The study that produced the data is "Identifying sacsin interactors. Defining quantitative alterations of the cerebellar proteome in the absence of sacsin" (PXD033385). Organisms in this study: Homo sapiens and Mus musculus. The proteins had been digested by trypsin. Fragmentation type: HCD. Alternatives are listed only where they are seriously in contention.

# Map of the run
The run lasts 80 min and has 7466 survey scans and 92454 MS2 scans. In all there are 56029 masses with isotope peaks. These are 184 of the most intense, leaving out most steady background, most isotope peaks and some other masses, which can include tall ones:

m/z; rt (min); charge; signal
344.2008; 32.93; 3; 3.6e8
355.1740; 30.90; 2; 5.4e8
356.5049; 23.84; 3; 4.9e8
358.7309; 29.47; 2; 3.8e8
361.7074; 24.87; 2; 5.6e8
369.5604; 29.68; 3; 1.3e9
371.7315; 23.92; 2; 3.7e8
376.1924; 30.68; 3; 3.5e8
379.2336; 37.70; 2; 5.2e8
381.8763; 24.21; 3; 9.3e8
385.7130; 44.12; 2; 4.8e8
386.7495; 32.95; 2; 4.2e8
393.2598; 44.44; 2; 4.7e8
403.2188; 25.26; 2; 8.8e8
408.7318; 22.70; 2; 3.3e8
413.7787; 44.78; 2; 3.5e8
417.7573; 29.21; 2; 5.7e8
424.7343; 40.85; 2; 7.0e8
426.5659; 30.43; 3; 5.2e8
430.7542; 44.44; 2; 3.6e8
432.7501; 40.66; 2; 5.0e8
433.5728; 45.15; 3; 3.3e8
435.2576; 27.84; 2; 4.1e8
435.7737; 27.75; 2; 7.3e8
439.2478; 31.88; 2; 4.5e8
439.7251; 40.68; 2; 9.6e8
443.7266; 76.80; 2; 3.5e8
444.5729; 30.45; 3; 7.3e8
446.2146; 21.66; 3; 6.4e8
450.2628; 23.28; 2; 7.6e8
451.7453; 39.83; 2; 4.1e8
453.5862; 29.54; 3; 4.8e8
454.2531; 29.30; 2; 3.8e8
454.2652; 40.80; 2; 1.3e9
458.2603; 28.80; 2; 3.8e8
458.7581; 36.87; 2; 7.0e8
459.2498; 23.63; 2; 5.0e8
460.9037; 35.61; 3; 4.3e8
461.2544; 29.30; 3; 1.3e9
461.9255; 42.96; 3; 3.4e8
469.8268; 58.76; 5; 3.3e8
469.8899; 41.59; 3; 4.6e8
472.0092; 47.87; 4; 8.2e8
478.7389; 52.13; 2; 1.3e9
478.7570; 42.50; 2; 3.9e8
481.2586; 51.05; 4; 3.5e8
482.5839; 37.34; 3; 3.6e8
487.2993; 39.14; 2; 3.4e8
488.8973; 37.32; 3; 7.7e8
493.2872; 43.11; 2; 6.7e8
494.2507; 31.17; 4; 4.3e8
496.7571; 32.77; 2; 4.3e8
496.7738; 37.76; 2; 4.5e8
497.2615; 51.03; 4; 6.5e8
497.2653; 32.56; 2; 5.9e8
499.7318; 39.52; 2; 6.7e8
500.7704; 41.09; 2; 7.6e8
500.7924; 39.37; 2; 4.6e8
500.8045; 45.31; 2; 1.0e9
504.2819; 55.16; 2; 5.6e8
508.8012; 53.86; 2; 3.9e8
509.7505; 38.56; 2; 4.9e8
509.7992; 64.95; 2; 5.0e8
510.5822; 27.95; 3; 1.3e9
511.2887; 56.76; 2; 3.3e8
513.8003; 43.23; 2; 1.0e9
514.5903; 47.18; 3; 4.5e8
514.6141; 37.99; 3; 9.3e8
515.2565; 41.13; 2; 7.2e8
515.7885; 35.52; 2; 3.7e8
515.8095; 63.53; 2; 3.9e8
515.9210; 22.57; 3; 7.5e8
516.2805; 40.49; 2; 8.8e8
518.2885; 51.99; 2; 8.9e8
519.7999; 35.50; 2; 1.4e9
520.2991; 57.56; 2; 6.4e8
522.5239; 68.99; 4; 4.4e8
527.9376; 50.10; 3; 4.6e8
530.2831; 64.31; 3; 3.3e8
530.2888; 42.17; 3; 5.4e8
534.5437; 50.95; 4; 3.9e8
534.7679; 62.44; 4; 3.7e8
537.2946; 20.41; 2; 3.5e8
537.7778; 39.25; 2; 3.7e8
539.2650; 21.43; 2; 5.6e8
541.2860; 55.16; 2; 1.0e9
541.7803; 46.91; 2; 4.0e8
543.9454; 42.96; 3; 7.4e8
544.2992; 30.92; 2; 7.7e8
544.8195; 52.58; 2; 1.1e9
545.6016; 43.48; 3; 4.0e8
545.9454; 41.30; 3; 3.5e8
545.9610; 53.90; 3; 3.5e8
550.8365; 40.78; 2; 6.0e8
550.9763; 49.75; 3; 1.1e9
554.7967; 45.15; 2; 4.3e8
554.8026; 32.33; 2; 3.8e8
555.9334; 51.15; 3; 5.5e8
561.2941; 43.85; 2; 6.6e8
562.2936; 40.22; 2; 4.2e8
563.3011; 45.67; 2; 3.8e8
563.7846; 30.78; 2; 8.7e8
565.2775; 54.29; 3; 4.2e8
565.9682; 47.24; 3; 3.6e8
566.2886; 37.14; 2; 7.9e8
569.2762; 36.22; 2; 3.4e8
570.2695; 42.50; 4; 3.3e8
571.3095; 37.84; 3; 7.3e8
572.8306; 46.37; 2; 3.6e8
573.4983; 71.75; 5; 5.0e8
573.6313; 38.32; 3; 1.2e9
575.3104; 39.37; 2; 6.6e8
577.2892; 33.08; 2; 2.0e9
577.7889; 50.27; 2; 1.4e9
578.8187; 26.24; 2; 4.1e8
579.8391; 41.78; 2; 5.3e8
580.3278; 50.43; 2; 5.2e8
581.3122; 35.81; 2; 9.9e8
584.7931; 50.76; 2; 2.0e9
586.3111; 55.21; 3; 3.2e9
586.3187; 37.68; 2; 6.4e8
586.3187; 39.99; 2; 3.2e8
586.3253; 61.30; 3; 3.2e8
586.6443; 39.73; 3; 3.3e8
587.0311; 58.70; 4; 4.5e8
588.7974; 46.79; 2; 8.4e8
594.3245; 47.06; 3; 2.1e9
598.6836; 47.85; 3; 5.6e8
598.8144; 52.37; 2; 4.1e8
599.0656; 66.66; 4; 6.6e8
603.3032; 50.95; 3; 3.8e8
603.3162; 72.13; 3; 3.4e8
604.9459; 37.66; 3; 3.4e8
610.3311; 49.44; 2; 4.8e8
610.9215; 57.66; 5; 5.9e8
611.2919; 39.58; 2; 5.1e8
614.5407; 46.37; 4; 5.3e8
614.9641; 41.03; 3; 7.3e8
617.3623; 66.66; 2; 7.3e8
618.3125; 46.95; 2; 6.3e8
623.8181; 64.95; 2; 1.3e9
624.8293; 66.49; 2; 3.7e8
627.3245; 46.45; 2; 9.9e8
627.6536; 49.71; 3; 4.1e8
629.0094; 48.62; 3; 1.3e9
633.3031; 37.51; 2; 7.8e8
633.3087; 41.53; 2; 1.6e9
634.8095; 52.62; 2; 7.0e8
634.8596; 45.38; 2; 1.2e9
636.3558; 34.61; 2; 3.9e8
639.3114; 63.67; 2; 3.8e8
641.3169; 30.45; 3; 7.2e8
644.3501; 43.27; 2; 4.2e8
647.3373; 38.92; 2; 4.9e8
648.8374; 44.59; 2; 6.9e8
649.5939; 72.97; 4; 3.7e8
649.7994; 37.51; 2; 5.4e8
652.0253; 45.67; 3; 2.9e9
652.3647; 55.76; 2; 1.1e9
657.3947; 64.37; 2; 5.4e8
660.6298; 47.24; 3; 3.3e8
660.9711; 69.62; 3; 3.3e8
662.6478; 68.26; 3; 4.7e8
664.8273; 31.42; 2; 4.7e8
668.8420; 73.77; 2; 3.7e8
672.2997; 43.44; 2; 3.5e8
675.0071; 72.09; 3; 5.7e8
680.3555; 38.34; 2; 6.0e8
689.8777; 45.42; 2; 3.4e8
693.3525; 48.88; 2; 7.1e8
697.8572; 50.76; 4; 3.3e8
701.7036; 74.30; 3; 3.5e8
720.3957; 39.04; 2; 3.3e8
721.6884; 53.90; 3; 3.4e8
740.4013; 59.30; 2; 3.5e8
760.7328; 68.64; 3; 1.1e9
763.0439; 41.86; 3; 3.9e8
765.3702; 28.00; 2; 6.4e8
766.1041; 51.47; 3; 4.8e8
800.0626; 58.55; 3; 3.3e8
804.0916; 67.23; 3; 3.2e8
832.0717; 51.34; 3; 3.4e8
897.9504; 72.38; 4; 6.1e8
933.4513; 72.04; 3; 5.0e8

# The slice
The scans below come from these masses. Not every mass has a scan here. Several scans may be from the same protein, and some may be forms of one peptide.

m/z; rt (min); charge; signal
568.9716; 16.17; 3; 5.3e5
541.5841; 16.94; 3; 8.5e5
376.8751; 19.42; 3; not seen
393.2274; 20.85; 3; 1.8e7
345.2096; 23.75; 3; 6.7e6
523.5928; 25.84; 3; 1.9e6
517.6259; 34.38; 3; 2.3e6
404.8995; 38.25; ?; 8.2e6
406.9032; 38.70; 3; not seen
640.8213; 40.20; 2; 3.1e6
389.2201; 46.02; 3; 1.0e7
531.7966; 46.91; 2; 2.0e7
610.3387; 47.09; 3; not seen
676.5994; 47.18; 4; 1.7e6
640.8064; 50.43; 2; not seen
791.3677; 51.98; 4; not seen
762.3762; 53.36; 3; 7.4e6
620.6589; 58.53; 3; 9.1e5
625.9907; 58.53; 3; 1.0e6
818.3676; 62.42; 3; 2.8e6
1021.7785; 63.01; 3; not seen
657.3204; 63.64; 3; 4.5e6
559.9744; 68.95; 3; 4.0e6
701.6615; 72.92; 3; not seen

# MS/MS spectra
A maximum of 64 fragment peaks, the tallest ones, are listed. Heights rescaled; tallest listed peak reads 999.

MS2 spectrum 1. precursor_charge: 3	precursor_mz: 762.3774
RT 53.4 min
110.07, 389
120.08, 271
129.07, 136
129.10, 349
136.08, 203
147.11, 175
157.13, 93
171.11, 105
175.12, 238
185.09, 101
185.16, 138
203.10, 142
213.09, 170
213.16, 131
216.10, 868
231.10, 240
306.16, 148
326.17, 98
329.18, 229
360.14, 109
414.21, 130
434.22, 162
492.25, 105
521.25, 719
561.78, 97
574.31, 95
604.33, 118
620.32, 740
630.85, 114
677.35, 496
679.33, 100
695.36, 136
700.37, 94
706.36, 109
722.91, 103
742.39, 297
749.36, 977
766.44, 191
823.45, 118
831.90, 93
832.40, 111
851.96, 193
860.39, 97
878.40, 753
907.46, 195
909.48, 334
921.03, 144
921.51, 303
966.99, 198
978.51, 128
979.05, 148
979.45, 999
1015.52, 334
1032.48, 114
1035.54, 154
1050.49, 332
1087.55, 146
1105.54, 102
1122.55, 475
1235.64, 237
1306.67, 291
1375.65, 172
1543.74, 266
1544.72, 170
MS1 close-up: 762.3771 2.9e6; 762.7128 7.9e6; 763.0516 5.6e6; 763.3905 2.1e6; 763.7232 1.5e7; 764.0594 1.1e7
Peak annotations: y1 175.12; y2 306.16; y3 434.22; y4 521.25; y5 620.32; y6 749.36; y7 878.40; y8 979.45; y9 1050.49; y12 1375.65; y14 1543.74; b2 216.10; b3 329.18; b4 492.25; b6 742.39; b10 1122.55; b10++ 561.78; b11 1235.64; b12 1306.67; y7-H2O 860.39; y9-H2O 1032.48; y12-H2O++ 679.33; y15-H2O++ 831.90; b10-NH3 1105.54; b13-H2O++ 695.36; internal PD-CO 185.09; internal TE-CO 203.10; internal PD 213.09; internal TE 231.10; internal PDL 326.17; internal TEE 360.14; internal YIH 414.21; immonium H 110.07; immonium Y 136.08; y15-H2O++ isotope 832.40
Candidates:
- TNLYIHPAPDLATEEVSQMR (confidence 99%)

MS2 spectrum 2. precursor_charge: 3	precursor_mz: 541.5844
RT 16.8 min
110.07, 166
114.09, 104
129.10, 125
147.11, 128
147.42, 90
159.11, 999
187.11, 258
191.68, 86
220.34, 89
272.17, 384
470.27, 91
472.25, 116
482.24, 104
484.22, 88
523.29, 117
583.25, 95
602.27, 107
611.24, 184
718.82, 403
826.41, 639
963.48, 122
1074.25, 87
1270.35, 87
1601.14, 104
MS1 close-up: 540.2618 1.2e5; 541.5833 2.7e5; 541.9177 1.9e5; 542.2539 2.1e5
Peak annotations: y2 272.17; y4 472.25; y8 826.41; y9++ 482.24; y13++ 718.82; b2 187.11; y11-NH3++ 602.27; a2 159.11; immonium H 110.07
Candidates:
- SVTDQEHPAADAEPR (confidence 90%)

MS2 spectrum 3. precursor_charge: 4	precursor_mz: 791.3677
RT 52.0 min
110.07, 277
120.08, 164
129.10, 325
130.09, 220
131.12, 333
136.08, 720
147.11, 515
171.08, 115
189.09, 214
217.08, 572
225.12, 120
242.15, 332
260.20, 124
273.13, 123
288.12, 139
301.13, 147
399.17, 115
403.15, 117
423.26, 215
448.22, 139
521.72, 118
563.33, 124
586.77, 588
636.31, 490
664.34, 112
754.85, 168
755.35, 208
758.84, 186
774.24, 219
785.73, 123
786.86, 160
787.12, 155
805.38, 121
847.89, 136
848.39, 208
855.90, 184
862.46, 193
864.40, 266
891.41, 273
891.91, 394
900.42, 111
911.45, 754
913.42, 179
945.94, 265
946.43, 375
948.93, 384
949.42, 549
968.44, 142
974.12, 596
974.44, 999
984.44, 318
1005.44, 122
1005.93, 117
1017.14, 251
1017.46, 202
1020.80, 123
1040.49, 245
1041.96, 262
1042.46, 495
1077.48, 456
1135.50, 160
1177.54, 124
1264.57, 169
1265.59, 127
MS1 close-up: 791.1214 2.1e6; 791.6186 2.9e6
Peak annotations: y1 147.11; y2 260.20; y3 423.26; y7 911.45; y8 1040.49; y9 1177.54; y10 1264.57; y14++ 864.40; y15++ 945.94; y24+++ 974.12; b2 242.15; b8++ 448.22; b10++ 586.77; b11++ 636.31; y1-H2O 129.10; y1-NH3 130.09; y14-NH3++ 855.90; b2-NH3 225.12; b17-NH3++ 984.44; p-NH3++++ 786.86; internal ST-H2O 171.08; internal ST 189.09; immonium H 110.07; immonium F 120.08; immonium Y 136.08; p-NH3++++ isotope 787.12
Candidates:
- IQSHSRGEYNVYSTFQSHEPEFDYLK as its M+1 isotope (confidence 85%)
- something unlisted (confidence 15%)

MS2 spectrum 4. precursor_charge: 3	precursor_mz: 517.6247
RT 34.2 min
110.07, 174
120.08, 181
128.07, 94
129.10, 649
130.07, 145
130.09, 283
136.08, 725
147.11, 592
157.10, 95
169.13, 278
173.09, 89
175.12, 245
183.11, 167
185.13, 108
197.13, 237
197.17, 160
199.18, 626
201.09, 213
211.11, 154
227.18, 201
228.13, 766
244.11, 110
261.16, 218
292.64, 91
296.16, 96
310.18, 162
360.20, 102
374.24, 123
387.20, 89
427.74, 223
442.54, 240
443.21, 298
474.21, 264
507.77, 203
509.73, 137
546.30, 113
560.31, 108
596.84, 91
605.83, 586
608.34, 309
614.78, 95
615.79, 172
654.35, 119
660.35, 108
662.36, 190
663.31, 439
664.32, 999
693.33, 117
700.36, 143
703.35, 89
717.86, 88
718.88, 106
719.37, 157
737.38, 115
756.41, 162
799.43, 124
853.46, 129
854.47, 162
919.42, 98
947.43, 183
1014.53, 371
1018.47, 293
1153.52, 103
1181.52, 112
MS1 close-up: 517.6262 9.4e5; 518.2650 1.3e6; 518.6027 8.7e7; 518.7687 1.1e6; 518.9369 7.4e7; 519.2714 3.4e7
Peak annotations: y1 147.11; y6 700.36; y7 799.43; y9 1014.53; y9++ 507.77; y11++ 605.83; y12++ 662.36; b2 228.13; y1-H2O 129.10; y1-NH3 130.09; y11-H2O++ 596.84; b2-NH3 211.11
Candidates:
- LNIPVSQVNPRDAK (confidence 90%)

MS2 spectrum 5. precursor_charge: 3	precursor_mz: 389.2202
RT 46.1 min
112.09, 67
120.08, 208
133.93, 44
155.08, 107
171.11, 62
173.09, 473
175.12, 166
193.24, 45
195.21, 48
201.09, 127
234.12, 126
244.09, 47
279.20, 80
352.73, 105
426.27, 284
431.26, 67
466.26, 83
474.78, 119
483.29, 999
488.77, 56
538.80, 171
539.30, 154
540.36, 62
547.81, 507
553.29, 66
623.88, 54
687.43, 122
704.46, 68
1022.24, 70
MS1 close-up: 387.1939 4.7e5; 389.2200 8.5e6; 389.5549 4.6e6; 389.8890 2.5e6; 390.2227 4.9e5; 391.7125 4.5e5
Peak annotations: y1 175.12; y4++ 279.20; y5 704.46; y5++ 352.73; y6++ 426.27; y7++ 483.29; y8++ 547.81; b2 201.09; y4-NH3 540.36; y5-NH3 687.43; y7-NH3++ 474.78; y8-H2O++ 538.80; y8-NH3++ 539.30; a2 173.09; internal EN 244.09; immonium R-NH3 112.09; immonium F 120.08
Candidates:
- AENFFILRR (confidence 99%)

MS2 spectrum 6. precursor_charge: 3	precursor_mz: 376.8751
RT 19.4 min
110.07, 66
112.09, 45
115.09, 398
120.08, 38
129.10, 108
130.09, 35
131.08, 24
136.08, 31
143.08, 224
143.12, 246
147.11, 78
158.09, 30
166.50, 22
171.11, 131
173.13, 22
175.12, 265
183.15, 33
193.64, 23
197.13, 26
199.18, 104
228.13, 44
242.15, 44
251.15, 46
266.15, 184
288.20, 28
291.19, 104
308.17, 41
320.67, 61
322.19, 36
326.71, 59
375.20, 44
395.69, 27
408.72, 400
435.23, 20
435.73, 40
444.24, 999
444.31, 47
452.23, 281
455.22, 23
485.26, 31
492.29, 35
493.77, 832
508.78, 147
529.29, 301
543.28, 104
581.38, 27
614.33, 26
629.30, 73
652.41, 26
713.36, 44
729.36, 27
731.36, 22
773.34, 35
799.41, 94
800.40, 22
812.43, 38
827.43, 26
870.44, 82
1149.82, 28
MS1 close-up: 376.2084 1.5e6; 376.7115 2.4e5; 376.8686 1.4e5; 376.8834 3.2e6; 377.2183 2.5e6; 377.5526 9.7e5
Peak annotations: y1 175.12; y3 375.20; y4++ 266.15; y7++ 408.72; y8++ 444.24; y9++ 493.77; y10++ 529.29; b2 143.08; b3 242.15; y1-NH3 158.09; y5-NH3 629.30; y7-NH3 799.41; y8-NH3 870.44; y8-H2O++ 435.23; y8-NH3++ 435.73; y9-NH3++ 485.26; a2 115.09; internal AV-CO 143.12; internal AV 171.11; internal VAG 228.13; immonium R-NH3 112.09
Candidates:
- AAVAGLDRAER (confidence 99%)

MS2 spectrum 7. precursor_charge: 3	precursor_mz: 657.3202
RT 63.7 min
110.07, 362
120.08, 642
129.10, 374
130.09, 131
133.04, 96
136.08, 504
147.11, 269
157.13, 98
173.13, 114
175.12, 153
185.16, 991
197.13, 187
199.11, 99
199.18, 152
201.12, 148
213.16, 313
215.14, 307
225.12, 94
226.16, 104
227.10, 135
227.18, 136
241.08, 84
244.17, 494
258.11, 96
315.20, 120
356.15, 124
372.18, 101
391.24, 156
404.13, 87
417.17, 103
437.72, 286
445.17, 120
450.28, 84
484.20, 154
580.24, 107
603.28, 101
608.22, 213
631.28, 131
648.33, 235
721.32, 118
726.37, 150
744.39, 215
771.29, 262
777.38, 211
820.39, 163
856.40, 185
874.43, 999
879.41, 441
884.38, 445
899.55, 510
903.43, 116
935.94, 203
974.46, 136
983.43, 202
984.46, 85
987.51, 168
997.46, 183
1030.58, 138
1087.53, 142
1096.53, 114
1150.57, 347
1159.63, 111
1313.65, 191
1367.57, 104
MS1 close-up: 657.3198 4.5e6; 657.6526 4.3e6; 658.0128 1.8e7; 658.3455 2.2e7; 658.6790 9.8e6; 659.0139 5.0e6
Peak annotations: y1 147.11; y2 244.17; y3 391.24; y5 648.33; y6 777.38; y7 874.43; y7++ 437.72; y8 987.51; y9 1150.57; y10 1313.65; y14++ 879.41; y15++ 935.94; b2 213.16; b7 820.39; b8 983.43; b9 1096.53; y1-H2O 129.10; y1-NH3 130.09; y2-H2O 226.16; b15-H2O++ 903.43; a2 185.16; internal PE-CO 199.11; internal PE 227.10; internal EQ 258.11; internal PEE 356.15; internal GFCH 445.17; internal PEEQ 484.20; immonium H 110.07; immonium F 120.08; immonium Y 136.08
Candidates:
- VLGFCHYYLPEEQFPK (confidence 99%)

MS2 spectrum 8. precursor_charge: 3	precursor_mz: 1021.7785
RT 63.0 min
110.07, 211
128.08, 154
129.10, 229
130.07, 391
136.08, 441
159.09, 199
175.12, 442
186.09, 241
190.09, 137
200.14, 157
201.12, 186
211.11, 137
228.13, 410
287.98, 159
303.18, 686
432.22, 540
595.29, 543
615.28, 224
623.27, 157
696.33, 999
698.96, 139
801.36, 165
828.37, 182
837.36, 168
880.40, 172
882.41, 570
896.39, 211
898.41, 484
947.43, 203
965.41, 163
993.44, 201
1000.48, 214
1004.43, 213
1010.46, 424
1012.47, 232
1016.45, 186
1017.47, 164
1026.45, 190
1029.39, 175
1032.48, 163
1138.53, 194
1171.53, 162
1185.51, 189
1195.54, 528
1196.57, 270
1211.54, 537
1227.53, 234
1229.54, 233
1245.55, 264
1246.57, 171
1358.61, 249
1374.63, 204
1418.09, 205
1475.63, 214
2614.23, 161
Peak annotations: no ion series assigned
Candidates: unassigned

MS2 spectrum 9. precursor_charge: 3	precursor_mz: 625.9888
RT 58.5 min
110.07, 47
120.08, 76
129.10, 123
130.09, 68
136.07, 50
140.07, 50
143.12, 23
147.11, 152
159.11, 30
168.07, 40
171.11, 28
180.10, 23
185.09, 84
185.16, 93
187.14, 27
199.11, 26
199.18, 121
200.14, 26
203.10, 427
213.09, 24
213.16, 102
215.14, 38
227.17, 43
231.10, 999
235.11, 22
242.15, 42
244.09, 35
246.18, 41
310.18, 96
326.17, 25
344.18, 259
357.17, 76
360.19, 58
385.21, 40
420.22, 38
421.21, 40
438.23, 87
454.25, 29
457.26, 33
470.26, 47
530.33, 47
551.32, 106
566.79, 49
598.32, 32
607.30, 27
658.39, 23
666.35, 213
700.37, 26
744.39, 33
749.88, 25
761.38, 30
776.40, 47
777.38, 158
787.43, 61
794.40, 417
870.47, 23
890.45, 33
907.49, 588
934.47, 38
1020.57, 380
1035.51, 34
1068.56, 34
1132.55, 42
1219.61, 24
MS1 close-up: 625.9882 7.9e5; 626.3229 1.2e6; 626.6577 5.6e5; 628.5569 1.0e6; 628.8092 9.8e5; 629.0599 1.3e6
Peak annotations: y1 147.11; y2 246.18; y5 530.33; y6 658.39; y7 787.43; y8 934.47; y9 1035.51; y10 1132.55; y10++ 566.79; y11 1219.61; b2 213.16; b3 360.19; b7 744.39; y1-H2O 129.10; y1-NH3 130.09; y7-H2O++ 385.21; y8-CH4SO 870.47; y10-CH4SO 1068.56; y14-H2O++ 749.88; a2 185.16
Candidates:
- VLM(+15.99)PSLSPTM(+15.99)EQGNIVK (confidence 99%)

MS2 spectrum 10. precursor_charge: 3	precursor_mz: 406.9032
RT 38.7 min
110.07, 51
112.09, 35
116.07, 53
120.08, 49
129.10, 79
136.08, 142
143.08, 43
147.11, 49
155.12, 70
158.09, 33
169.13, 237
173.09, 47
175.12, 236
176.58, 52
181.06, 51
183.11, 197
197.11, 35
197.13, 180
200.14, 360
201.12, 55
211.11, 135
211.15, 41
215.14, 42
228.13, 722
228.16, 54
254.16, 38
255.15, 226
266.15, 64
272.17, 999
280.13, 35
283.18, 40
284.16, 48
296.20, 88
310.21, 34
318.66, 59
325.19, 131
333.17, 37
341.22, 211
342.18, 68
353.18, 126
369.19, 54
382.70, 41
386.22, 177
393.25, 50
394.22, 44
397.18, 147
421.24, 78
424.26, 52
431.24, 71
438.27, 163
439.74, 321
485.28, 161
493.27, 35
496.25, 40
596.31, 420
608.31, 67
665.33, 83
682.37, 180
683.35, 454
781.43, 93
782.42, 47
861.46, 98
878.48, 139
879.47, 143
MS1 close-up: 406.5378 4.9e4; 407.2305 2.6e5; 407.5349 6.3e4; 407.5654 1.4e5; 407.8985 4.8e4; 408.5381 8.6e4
Against scan 4, this peptide measures about 332.16 Da lighter. Shared peaks include scan 4's b2. Moved by the same mass, divided by the ion's charge: scan 4's y9 to 682.37 (y6 here), y11++ to 439.74 (y8++ here).
Peak annotations: y1 175.12; y2 272.17; y3 386.22; y4 485.28; y6 682.37; y7 781.43; y8 878.48; y8++ 439.74; b2 228.13; b3 341.22; b4 438.27; y1-NH3 158.09; y2-H2O 254.16; y2-NH3 255.15; y3-NH3 369.19; y5-NH3 596.31; y6-NH3 665.33; y6-NH3++ 333.17; y7-NH3++ 382.70; y8-NH3 861.46; y8-NH3++ 431.24; b2-NH3 211.11; b4-NH3 421.24; a2 200.14; internal PV-CO 169.13; internal PV 197.13; internal IP 211.15; internal PVS(-18.01) 266.15; internal IPV 310.21; internal NIP 325.19; internal QVN 342.18; internal NIPV 424.26; immonium R-NH3 112.09
Candidates:
- LNIPVS(-18.01)QVNPR (confidence 90%)

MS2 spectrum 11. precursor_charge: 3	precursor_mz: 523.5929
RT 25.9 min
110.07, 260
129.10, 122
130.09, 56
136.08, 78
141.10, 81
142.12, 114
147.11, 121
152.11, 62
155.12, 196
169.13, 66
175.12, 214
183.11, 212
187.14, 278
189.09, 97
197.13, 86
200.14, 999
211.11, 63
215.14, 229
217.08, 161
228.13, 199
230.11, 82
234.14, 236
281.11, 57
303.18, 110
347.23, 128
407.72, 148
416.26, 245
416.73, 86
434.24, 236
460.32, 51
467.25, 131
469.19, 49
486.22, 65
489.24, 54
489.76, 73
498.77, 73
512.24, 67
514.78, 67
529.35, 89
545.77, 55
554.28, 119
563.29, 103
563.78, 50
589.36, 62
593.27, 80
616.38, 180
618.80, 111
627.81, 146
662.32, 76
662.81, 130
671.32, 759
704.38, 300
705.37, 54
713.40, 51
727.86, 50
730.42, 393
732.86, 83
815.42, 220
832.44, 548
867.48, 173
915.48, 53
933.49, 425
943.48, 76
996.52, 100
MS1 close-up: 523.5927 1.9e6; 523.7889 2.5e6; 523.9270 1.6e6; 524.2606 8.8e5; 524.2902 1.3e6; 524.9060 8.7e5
Peak annotations: y1 175.12; y2 303.18; y3 416.26; y4 529.35; y5 616.38; y6 730.42; y7 867.48; y7++ 434.24; y8 996.52; y8++ 498.77; y9++ 563.29; y10++ 627.81; y11++ 671.32; y12++ 727.86; b2 228.13; y6-NH3 713.40; y8-H2O++ 489.76; y9-H2O++ 554.28; y10-H2O++ 618.80; y11-H2O++ 662.32; y11-NH3++ 662.81; b2-NH3 211.11; a2 200.14; internal SE-CO 189.09; internal SE 217.08; immonium H 110.07
Candidates:
- NLSEEEHNSIIQR (confidence 99%)
Likely interfering peptide: LTQDEIISK (2+, m/z 523.79): y1 147.11; b2 215.14; y2 234.14; y3 347.23; y4 460.32; y5 589.36; y6 704.38; y7 832.44; y8 933.49

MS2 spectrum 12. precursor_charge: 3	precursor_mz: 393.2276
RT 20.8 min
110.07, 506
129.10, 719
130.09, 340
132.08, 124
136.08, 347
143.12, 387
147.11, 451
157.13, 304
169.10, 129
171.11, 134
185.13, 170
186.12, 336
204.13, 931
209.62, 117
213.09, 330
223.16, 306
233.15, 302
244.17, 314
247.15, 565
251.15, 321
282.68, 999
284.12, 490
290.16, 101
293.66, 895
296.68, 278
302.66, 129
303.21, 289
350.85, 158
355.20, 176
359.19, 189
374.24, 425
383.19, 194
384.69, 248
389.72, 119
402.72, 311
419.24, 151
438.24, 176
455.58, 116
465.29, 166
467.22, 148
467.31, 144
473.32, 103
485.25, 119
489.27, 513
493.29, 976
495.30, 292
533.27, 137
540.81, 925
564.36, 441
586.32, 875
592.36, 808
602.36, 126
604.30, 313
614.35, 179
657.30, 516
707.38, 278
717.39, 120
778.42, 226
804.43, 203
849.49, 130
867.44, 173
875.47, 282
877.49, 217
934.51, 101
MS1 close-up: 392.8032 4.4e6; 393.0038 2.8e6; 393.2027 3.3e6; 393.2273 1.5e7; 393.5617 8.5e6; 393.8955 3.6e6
Peak annotations: y1 147.11; y2 204.13; y3 303.21; y4 374.24; y5 489.27; y6 586.32; y6++ 293.66; y11++ 540.81; b5 493.29; b5++ 247.15; b6 592.36; b6++ 296.68; b8 804.43; b8++ 402.72; b9 875.47; b9++ 438.24; y1-H2O 129.10; y1-NH3 130.09; y2-H2O 186.12; a5 465.29; a6 564.36; internal AV-CO 143.12; internal AV 171.11; internal PD 213.09; internal PDA 284.12; internal AVPD 383.19; internal PRAAV 495.30
Candidates:
- PPRAAVPDAVGK (confidence 99%)

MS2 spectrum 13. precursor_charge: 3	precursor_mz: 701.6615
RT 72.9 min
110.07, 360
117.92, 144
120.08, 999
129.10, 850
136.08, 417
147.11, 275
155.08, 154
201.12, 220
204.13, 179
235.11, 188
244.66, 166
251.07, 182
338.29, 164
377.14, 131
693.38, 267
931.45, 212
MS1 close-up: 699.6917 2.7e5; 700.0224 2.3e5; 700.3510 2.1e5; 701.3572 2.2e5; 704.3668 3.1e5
Peak annotations: no ion series assigned
Candidates: unknown

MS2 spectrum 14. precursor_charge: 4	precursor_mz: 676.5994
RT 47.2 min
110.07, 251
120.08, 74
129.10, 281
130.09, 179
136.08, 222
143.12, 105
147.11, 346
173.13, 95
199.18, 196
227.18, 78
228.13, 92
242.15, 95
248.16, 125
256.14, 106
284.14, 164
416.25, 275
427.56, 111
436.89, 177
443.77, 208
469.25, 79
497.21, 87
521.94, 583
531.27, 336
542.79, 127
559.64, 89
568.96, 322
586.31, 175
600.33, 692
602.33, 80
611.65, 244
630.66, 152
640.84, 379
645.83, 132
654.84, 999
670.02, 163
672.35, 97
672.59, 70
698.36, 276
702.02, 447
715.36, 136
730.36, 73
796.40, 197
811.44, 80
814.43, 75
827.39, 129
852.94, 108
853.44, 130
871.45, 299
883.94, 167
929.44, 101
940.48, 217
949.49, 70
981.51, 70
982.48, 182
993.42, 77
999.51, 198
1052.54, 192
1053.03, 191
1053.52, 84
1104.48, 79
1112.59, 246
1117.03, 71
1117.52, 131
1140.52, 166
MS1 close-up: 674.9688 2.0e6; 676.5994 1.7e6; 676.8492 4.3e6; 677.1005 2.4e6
Peak annotations: y1 147.11; y2 248.16; y4 416.25; y6 600.33; y7 715.36; y8 814.43; y9 871.45; y10 999.51; y11 1112.59; y13++ 698.36; b9++ 542.79; b10++ 586.31; b11++ 654.84; b11+++ 436.89; b12+++ 469.25; b13++ 796.40; b13+++ 531.27; b14++ 852.94; b14+++ 568.96; b15+++ 611.65; b16+++ 630.66; b18++ 1052.54; b18+++ 702.02; y1-H2O 129.10; y1-NH3 130.09; y9-H2O 853.44; y10-NH3 982.48; y12-H2O++ 640.84; b11-H2O++ 645.83; p-NH3++++ 672.35; internal LQ 242.15; internal PW-CO 256.14; internal PW 284.14; immonium H 110.07
Candidates:
- RRASLEEIESHPWLQGVDPSPATK (confidence 99%)

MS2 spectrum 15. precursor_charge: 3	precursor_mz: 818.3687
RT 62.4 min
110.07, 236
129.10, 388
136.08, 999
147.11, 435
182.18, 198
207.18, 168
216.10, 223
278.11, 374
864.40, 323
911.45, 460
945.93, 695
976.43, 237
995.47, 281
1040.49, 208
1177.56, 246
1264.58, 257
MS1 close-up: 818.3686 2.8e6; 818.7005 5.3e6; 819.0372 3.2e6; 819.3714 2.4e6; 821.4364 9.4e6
Peak annotations: y1 147.11; y7 911.45; y8 1040.49; y9 1177.56; y10 1264.58; y14++ 864.40; y15++ 945.93; y16++ 995.47; y1-H2O 129.10; internal QS 216.10; internal YN 278.11; immonium H 110.07; immonium Y 136.08
Candidates:
- GEYNVYSTFQSHEPEFDYLK (confidence 90%)

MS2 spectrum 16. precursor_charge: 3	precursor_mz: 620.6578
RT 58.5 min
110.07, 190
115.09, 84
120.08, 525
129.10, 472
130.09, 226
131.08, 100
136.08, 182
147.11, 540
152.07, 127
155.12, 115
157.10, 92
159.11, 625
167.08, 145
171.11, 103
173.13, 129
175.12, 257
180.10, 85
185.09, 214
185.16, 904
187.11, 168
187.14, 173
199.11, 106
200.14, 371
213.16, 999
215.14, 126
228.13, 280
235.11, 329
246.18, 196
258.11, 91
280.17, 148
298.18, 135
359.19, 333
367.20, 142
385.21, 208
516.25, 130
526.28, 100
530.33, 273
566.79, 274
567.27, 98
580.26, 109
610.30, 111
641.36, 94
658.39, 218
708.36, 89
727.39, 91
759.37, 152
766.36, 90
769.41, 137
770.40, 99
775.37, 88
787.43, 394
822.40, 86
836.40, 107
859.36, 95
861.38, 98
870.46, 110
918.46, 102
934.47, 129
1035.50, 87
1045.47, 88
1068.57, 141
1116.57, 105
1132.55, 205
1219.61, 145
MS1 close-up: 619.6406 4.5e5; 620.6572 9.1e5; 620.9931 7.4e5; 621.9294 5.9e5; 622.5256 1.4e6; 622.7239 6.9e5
Compared with scan 9, the neutral mass is about 15.99 Da lighter. The peaks in common include that scan's y5, y6, y7, y8, y9, y10, y10++ and y11.
Peak annotations: y1 147.11; y2 246.18; y5 530.33; y6 658.39; y7 787.43; y8 934.47; y9 1035.50; y10 1132.55; y10++ 566.79; y11 1219.61; y11++ 610.30; b2 213.16; b6 641.36; y1-H2O 129.10; y1-NH3 130.09; y7-H2O 769.41; y7-NH3 770.40; y7-H2O++ 385.21; y10-CH4SO 1068.57; a2 185.16; internal PS-CO 157.10; internal PS-H2O 167.08; internal PT-CO 171.11; internal PS 185.09; internal PT 199.11; internal NI-CO 200.14; internal NI 228.13; internal PSL-H2O 280.17; internal PSL 298.18
Candidates:
- VLMPSLSPTM(+15.99)EQGNIVK (confidence 99%)

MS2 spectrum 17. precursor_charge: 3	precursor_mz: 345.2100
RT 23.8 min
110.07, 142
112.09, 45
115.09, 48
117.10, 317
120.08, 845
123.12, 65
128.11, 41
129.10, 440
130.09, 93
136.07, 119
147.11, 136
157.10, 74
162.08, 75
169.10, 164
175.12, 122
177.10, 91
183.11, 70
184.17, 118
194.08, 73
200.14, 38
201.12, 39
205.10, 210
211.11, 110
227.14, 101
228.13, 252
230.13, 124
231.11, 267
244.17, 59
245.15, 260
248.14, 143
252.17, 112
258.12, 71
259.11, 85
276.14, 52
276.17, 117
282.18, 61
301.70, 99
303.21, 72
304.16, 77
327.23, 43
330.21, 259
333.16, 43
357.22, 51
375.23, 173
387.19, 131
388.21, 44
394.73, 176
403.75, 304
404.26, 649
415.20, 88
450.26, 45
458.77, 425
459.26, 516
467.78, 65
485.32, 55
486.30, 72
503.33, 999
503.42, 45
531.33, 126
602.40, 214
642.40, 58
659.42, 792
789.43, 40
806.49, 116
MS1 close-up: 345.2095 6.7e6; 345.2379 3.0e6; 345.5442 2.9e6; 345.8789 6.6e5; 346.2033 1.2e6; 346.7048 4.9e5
Peak annotations: y1 147.11; y2 303.21; y3 404.26; y4 503.33; y4++ 252.17; y5 602.40; y5++ 301.70; y6 659.42; y6++ 330.21; y7 806.49; y7++ 403.75; y8++ 467.78; b2 228.13; y1-H2O 129.10; y1-NH3 130.09; y4-H2O 485.32; y4-NH3 486.30; y6-NH3 642.40; y8-H2O++ 458.77; y8-NH3++ 459.26; b2-NH3 211.11; b4-NH3 415.20; a2 200.14; internal GV 157.10; internal FG-CO 177.10; internal VT-H2O 183.11; internal VT 201.12; internal FG 205.10; internal QF-CO 248.14; internal QF 276.14; internal FGV 304.16; internal VTR 357.22; immonium R-NH3 112.09; immonium F 120.08
Candidates:
- VQFGVVTRK (confidence 99%)

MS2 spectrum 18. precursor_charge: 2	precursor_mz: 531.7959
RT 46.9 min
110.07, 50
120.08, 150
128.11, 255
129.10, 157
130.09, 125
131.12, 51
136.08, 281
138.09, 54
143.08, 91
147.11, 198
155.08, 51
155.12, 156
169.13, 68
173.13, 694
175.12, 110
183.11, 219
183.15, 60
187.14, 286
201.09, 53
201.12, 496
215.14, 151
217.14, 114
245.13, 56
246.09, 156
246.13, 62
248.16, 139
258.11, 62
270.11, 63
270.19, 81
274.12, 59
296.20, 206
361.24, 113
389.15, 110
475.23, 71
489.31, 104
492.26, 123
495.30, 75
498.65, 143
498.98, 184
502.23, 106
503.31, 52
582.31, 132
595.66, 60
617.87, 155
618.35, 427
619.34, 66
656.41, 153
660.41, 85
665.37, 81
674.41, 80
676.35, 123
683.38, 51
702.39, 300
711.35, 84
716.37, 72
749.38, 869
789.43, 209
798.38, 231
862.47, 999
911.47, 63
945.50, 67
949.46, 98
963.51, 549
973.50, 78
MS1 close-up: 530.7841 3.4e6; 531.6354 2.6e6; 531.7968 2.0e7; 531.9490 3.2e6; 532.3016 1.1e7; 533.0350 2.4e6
Peak annotations: y1 147.11; y2 248.16; y3 361.24; y4 489.31; y5 618.35; y6 749.38; y7 862.47; y8 963.51; b2 201.12; y1-H2O 129.10; y1-NH3 130.09; y8-H2O 945.50; b2-H2O 183.11; b3-H2O 296.20; a2 173.13; internal TL-CO 187.14; internal TL 215.14; internal LM-CO 217.14; internal LM 245.13; internal EQ 258.11; internal MEQ 389.15; internal LMEQ 502.23
Candidates:
- VTLMEQLTK (confidence 99%)
Likely interfering peptide: RIPQSTLSEFYPR (3+, m/z 531.95): y1 175.12; b2 270.19; b4 495.30; y4 582.31; b6 683.38; y5 711.35; y6 798.38; y7 911.47

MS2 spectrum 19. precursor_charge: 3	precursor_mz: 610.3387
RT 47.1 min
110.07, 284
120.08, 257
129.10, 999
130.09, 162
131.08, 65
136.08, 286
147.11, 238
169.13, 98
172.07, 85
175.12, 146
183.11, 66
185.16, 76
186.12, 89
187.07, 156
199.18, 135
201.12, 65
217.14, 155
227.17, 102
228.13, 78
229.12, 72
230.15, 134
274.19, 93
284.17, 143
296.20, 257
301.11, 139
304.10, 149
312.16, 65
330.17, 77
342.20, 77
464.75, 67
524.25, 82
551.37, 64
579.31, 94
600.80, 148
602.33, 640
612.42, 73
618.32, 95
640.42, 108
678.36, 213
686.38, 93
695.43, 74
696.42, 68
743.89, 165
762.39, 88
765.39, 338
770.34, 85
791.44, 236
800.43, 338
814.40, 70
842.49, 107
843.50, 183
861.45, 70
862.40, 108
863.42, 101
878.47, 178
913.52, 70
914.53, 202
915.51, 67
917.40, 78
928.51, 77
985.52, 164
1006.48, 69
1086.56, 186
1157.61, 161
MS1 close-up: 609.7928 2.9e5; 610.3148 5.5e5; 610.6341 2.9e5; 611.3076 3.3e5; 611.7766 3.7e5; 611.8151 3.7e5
Peak annotations: y1 175.12; y2 274.19; y5 678.36; y6 791.44; y7 928.51; y7++ 464.75; y8 985.52; y9 1086.56; y10 1157.61; y10++ 579.31; y12++ 686.38; y13++ 743.89; y14++ 800.43; b2 230.15; internal LDT-H2O 312.16; internal LDT 330.17; immonium H 110.07; immonium F 120.08
Candidates:
- TKLDTLATGHLFQEVR (confidence 90%)

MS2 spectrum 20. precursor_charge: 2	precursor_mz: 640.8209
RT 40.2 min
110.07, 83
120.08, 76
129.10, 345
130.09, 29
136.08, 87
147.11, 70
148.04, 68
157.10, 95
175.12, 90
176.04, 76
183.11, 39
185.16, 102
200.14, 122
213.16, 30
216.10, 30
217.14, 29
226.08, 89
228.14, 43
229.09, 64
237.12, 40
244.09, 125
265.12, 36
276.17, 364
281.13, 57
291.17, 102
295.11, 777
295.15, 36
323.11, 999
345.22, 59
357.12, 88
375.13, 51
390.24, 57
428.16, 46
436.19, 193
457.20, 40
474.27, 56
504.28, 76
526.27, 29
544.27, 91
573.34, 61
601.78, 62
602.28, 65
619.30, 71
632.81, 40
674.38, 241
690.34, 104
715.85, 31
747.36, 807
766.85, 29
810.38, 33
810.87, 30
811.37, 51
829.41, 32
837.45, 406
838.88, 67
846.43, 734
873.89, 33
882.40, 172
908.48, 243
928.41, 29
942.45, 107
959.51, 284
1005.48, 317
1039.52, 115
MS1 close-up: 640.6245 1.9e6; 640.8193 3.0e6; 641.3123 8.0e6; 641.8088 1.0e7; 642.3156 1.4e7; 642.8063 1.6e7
Peak annotations: y1 175.12; y2 276.17; b9 1005.48; immonium F 120.08; immonium Y 136.08
Candidates:
- (-17.03)-QRGFVVGYDTR (confidence 60%)
- something unlisted (confidence 40%)

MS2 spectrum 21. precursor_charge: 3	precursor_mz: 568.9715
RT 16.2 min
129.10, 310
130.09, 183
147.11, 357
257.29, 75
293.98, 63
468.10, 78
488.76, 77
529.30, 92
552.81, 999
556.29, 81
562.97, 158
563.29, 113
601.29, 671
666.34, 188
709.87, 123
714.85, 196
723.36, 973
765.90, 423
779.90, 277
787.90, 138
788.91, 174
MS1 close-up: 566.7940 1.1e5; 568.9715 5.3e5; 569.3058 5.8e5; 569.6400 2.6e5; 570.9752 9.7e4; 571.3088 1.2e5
Peak annotations: y1 147.11; y6 723.36; y8++ 488.76; y9++ 552.81; b5 601.29; b9++ 556.29; b11++ 666.34; b13++ 779.90; y1-H2O 129.10; y1-NH3 130.09; y13-NH3++ 787.90; b12-NH3++ 714.85; p-H2O+++ 562.97; p-NH3+++ 563.29
Candidates:
- ISERDKRPEGYNLK (confidence 90%)

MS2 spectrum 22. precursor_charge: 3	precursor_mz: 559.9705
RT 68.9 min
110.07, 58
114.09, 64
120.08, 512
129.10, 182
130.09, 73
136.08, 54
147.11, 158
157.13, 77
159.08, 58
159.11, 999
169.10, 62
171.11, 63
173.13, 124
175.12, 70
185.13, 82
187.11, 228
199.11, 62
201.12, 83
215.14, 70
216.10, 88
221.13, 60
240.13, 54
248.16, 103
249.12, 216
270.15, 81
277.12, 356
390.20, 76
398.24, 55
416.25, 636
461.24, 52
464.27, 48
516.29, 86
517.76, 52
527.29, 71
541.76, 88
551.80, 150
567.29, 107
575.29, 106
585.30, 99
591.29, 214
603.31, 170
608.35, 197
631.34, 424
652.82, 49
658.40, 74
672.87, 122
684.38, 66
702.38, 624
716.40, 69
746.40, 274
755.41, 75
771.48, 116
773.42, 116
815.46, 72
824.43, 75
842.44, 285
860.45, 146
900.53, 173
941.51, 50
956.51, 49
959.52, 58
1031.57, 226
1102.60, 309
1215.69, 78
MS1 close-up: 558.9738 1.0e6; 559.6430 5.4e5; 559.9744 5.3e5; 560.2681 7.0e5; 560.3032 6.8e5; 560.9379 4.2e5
Peak annotations: y1 147.11; y5 658.40; y6 771.48; y7 900.53; y8 1031.57; y8++ 516.29; y9 1102.60; y9++ 551.80; y10 1215.69; y10++ 608.35; y11++ 672.87; y12++ 746.40; b2 187.11; b12++ 702.38; y1-H2O 129.10; y1-NH3 130.09; b2-H2O 169.10; a2 159.11; internal IA-CO 157.13; internal IA 185.13; internal FE-CO 249.12; internal FE 277.12; internal FEI 390.20; immonium F 120.08
Candidates:
- SVFEIAMELNRLQK (confidence 99%)
Likely interfering peptide: TPIGSFLGSLASQPATK (3+, m/z 558.97): b2 199.11; y2 248.16; y4 416.25; b6 603.31; y6 631.34; b7 716.40; b8 773.42; y8 815.46; b9 860.45; y10 959.52

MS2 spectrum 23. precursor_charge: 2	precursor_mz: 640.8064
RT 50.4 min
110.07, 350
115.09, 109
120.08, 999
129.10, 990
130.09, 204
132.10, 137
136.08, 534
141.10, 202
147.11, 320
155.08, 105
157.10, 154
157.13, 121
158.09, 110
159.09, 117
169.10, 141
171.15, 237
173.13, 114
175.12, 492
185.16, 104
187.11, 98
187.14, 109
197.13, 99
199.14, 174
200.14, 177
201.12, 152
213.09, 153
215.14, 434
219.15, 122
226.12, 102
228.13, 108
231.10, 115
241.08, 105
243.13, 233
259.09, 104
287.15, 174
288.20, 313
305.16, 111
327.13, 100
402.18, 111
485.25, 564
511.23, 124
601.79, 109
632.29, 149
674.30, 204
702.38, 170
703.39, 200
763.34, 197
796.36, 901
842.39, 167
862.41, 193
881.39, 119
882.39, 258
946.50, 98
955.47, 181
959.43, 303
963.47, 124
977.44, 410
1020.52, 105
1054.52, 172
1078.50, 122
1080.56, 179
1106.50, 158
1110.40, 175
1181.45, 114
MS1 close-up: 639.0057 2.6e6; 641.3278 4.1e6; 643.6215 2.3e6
Peak annotations: y1 175.12; y3 485.25; y5 763.34; y6 862.41; y7 977.44; b6 796.36; b7 959.43; b8 1106.50; y1-NH3 158.09; y2-NH3 305.16; b2-NH3 287.15; b3-NH3 402.18; a8 1078.50; p-NH3++ 632.29; immonium F 120.08; immonium Y 136.08
Candidates:
- FRDVYDYFR (confidence 99%)

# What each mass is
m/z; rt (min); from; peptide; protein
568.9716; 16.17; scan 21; ISERDKRPEGYNLK; Ppp2r2a
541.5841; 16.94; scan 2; SVTDQEHPAADAEPR; Dner
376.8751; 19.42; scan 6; AAVAGLDRAER; Gart
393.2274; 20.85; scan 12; PPRAAVPDAVGK; Atp1a3 (or a close relative)
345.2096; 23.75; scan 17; VQFGVVTRK; Hgs
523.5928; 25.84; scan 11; NLSEEEHNSIIQR; Snrk
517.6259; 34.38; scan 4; LNIPVSQVNPRDAK; Atp1a3 (or a close relative)
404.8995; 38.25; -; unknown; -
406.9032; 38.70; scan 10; LNIPVS(-18.01)QVNPR; Atp1a3 (or a close relative)
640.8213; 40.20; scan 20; (-17.03)-QRGFVVGYDTR (uncertain); Pgm2l1, if the peptide is right
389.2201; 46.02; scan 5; AENFFILRR; Arpc4
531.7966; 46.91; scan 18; VTLMEQLTK; Pgm2l1
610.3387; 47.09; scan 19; TKLDTLATGHLFQEVR; Snrk
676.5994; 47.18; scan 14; RRASLEEIESHPWLQGVDPSPATK; Snrk
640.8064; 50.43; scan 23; FRDVYDYFR; Fnta
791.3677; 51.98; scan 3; IQSHSRGEYNVYSTFQSHEPEFDYLK as its M+1 isotope; Ppp2r2a
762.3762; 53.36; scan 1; TNLYIHPAPDLATEEVSQMR; Dgkh
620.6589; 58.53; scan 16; VLMPSLSPTM(+15.99)EQGNIVK; Pdhx
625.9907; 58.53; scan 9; VLM(+15.99)PSLSPTM(+15.99)EQGNIVK; Pdhx
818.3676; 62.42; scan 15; GEYNVYSTFQSHEPEFDYLK; Ppp2r2a (or a close relative)
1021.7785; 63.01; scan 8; unknown; -
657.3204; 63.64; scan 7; VLGFCHYYLPEEQFPK; Atp1a3
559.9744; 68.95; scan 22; SVFEIAMELNRLQK; Dbt
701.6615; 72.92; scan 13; unknown; -

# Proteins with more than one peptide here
- Scans 3, 15 and 21: 3 peptides of Serine/threonine-protein phosphatase 2A 55 kDa regulatory subunit B alpha isoform (Ppp2r2a, Q6P1F6). These scans cover residues 63-88 and 124-137 of its 447 residues. 1 of the peptides could also come from a close relative.
- Scans 4, 7, 10 and 12: 4 peptides of Sodium/potassium-transporting ATPase subunit alpha-3 (Atp1a3, Q6PIC6). These scans cover residues 542-557, 584-595 and 638-651 of its 1013 residues. 3 of the peptides could also come from a close relative.
- Scans 11, 14 and 19: 3 peptides of SNF-related serine/threonine-protein kinase (Snrk, Q8VDU5). These scans cover residues 50-65, 256-279 and 289-301 of its 748 residues.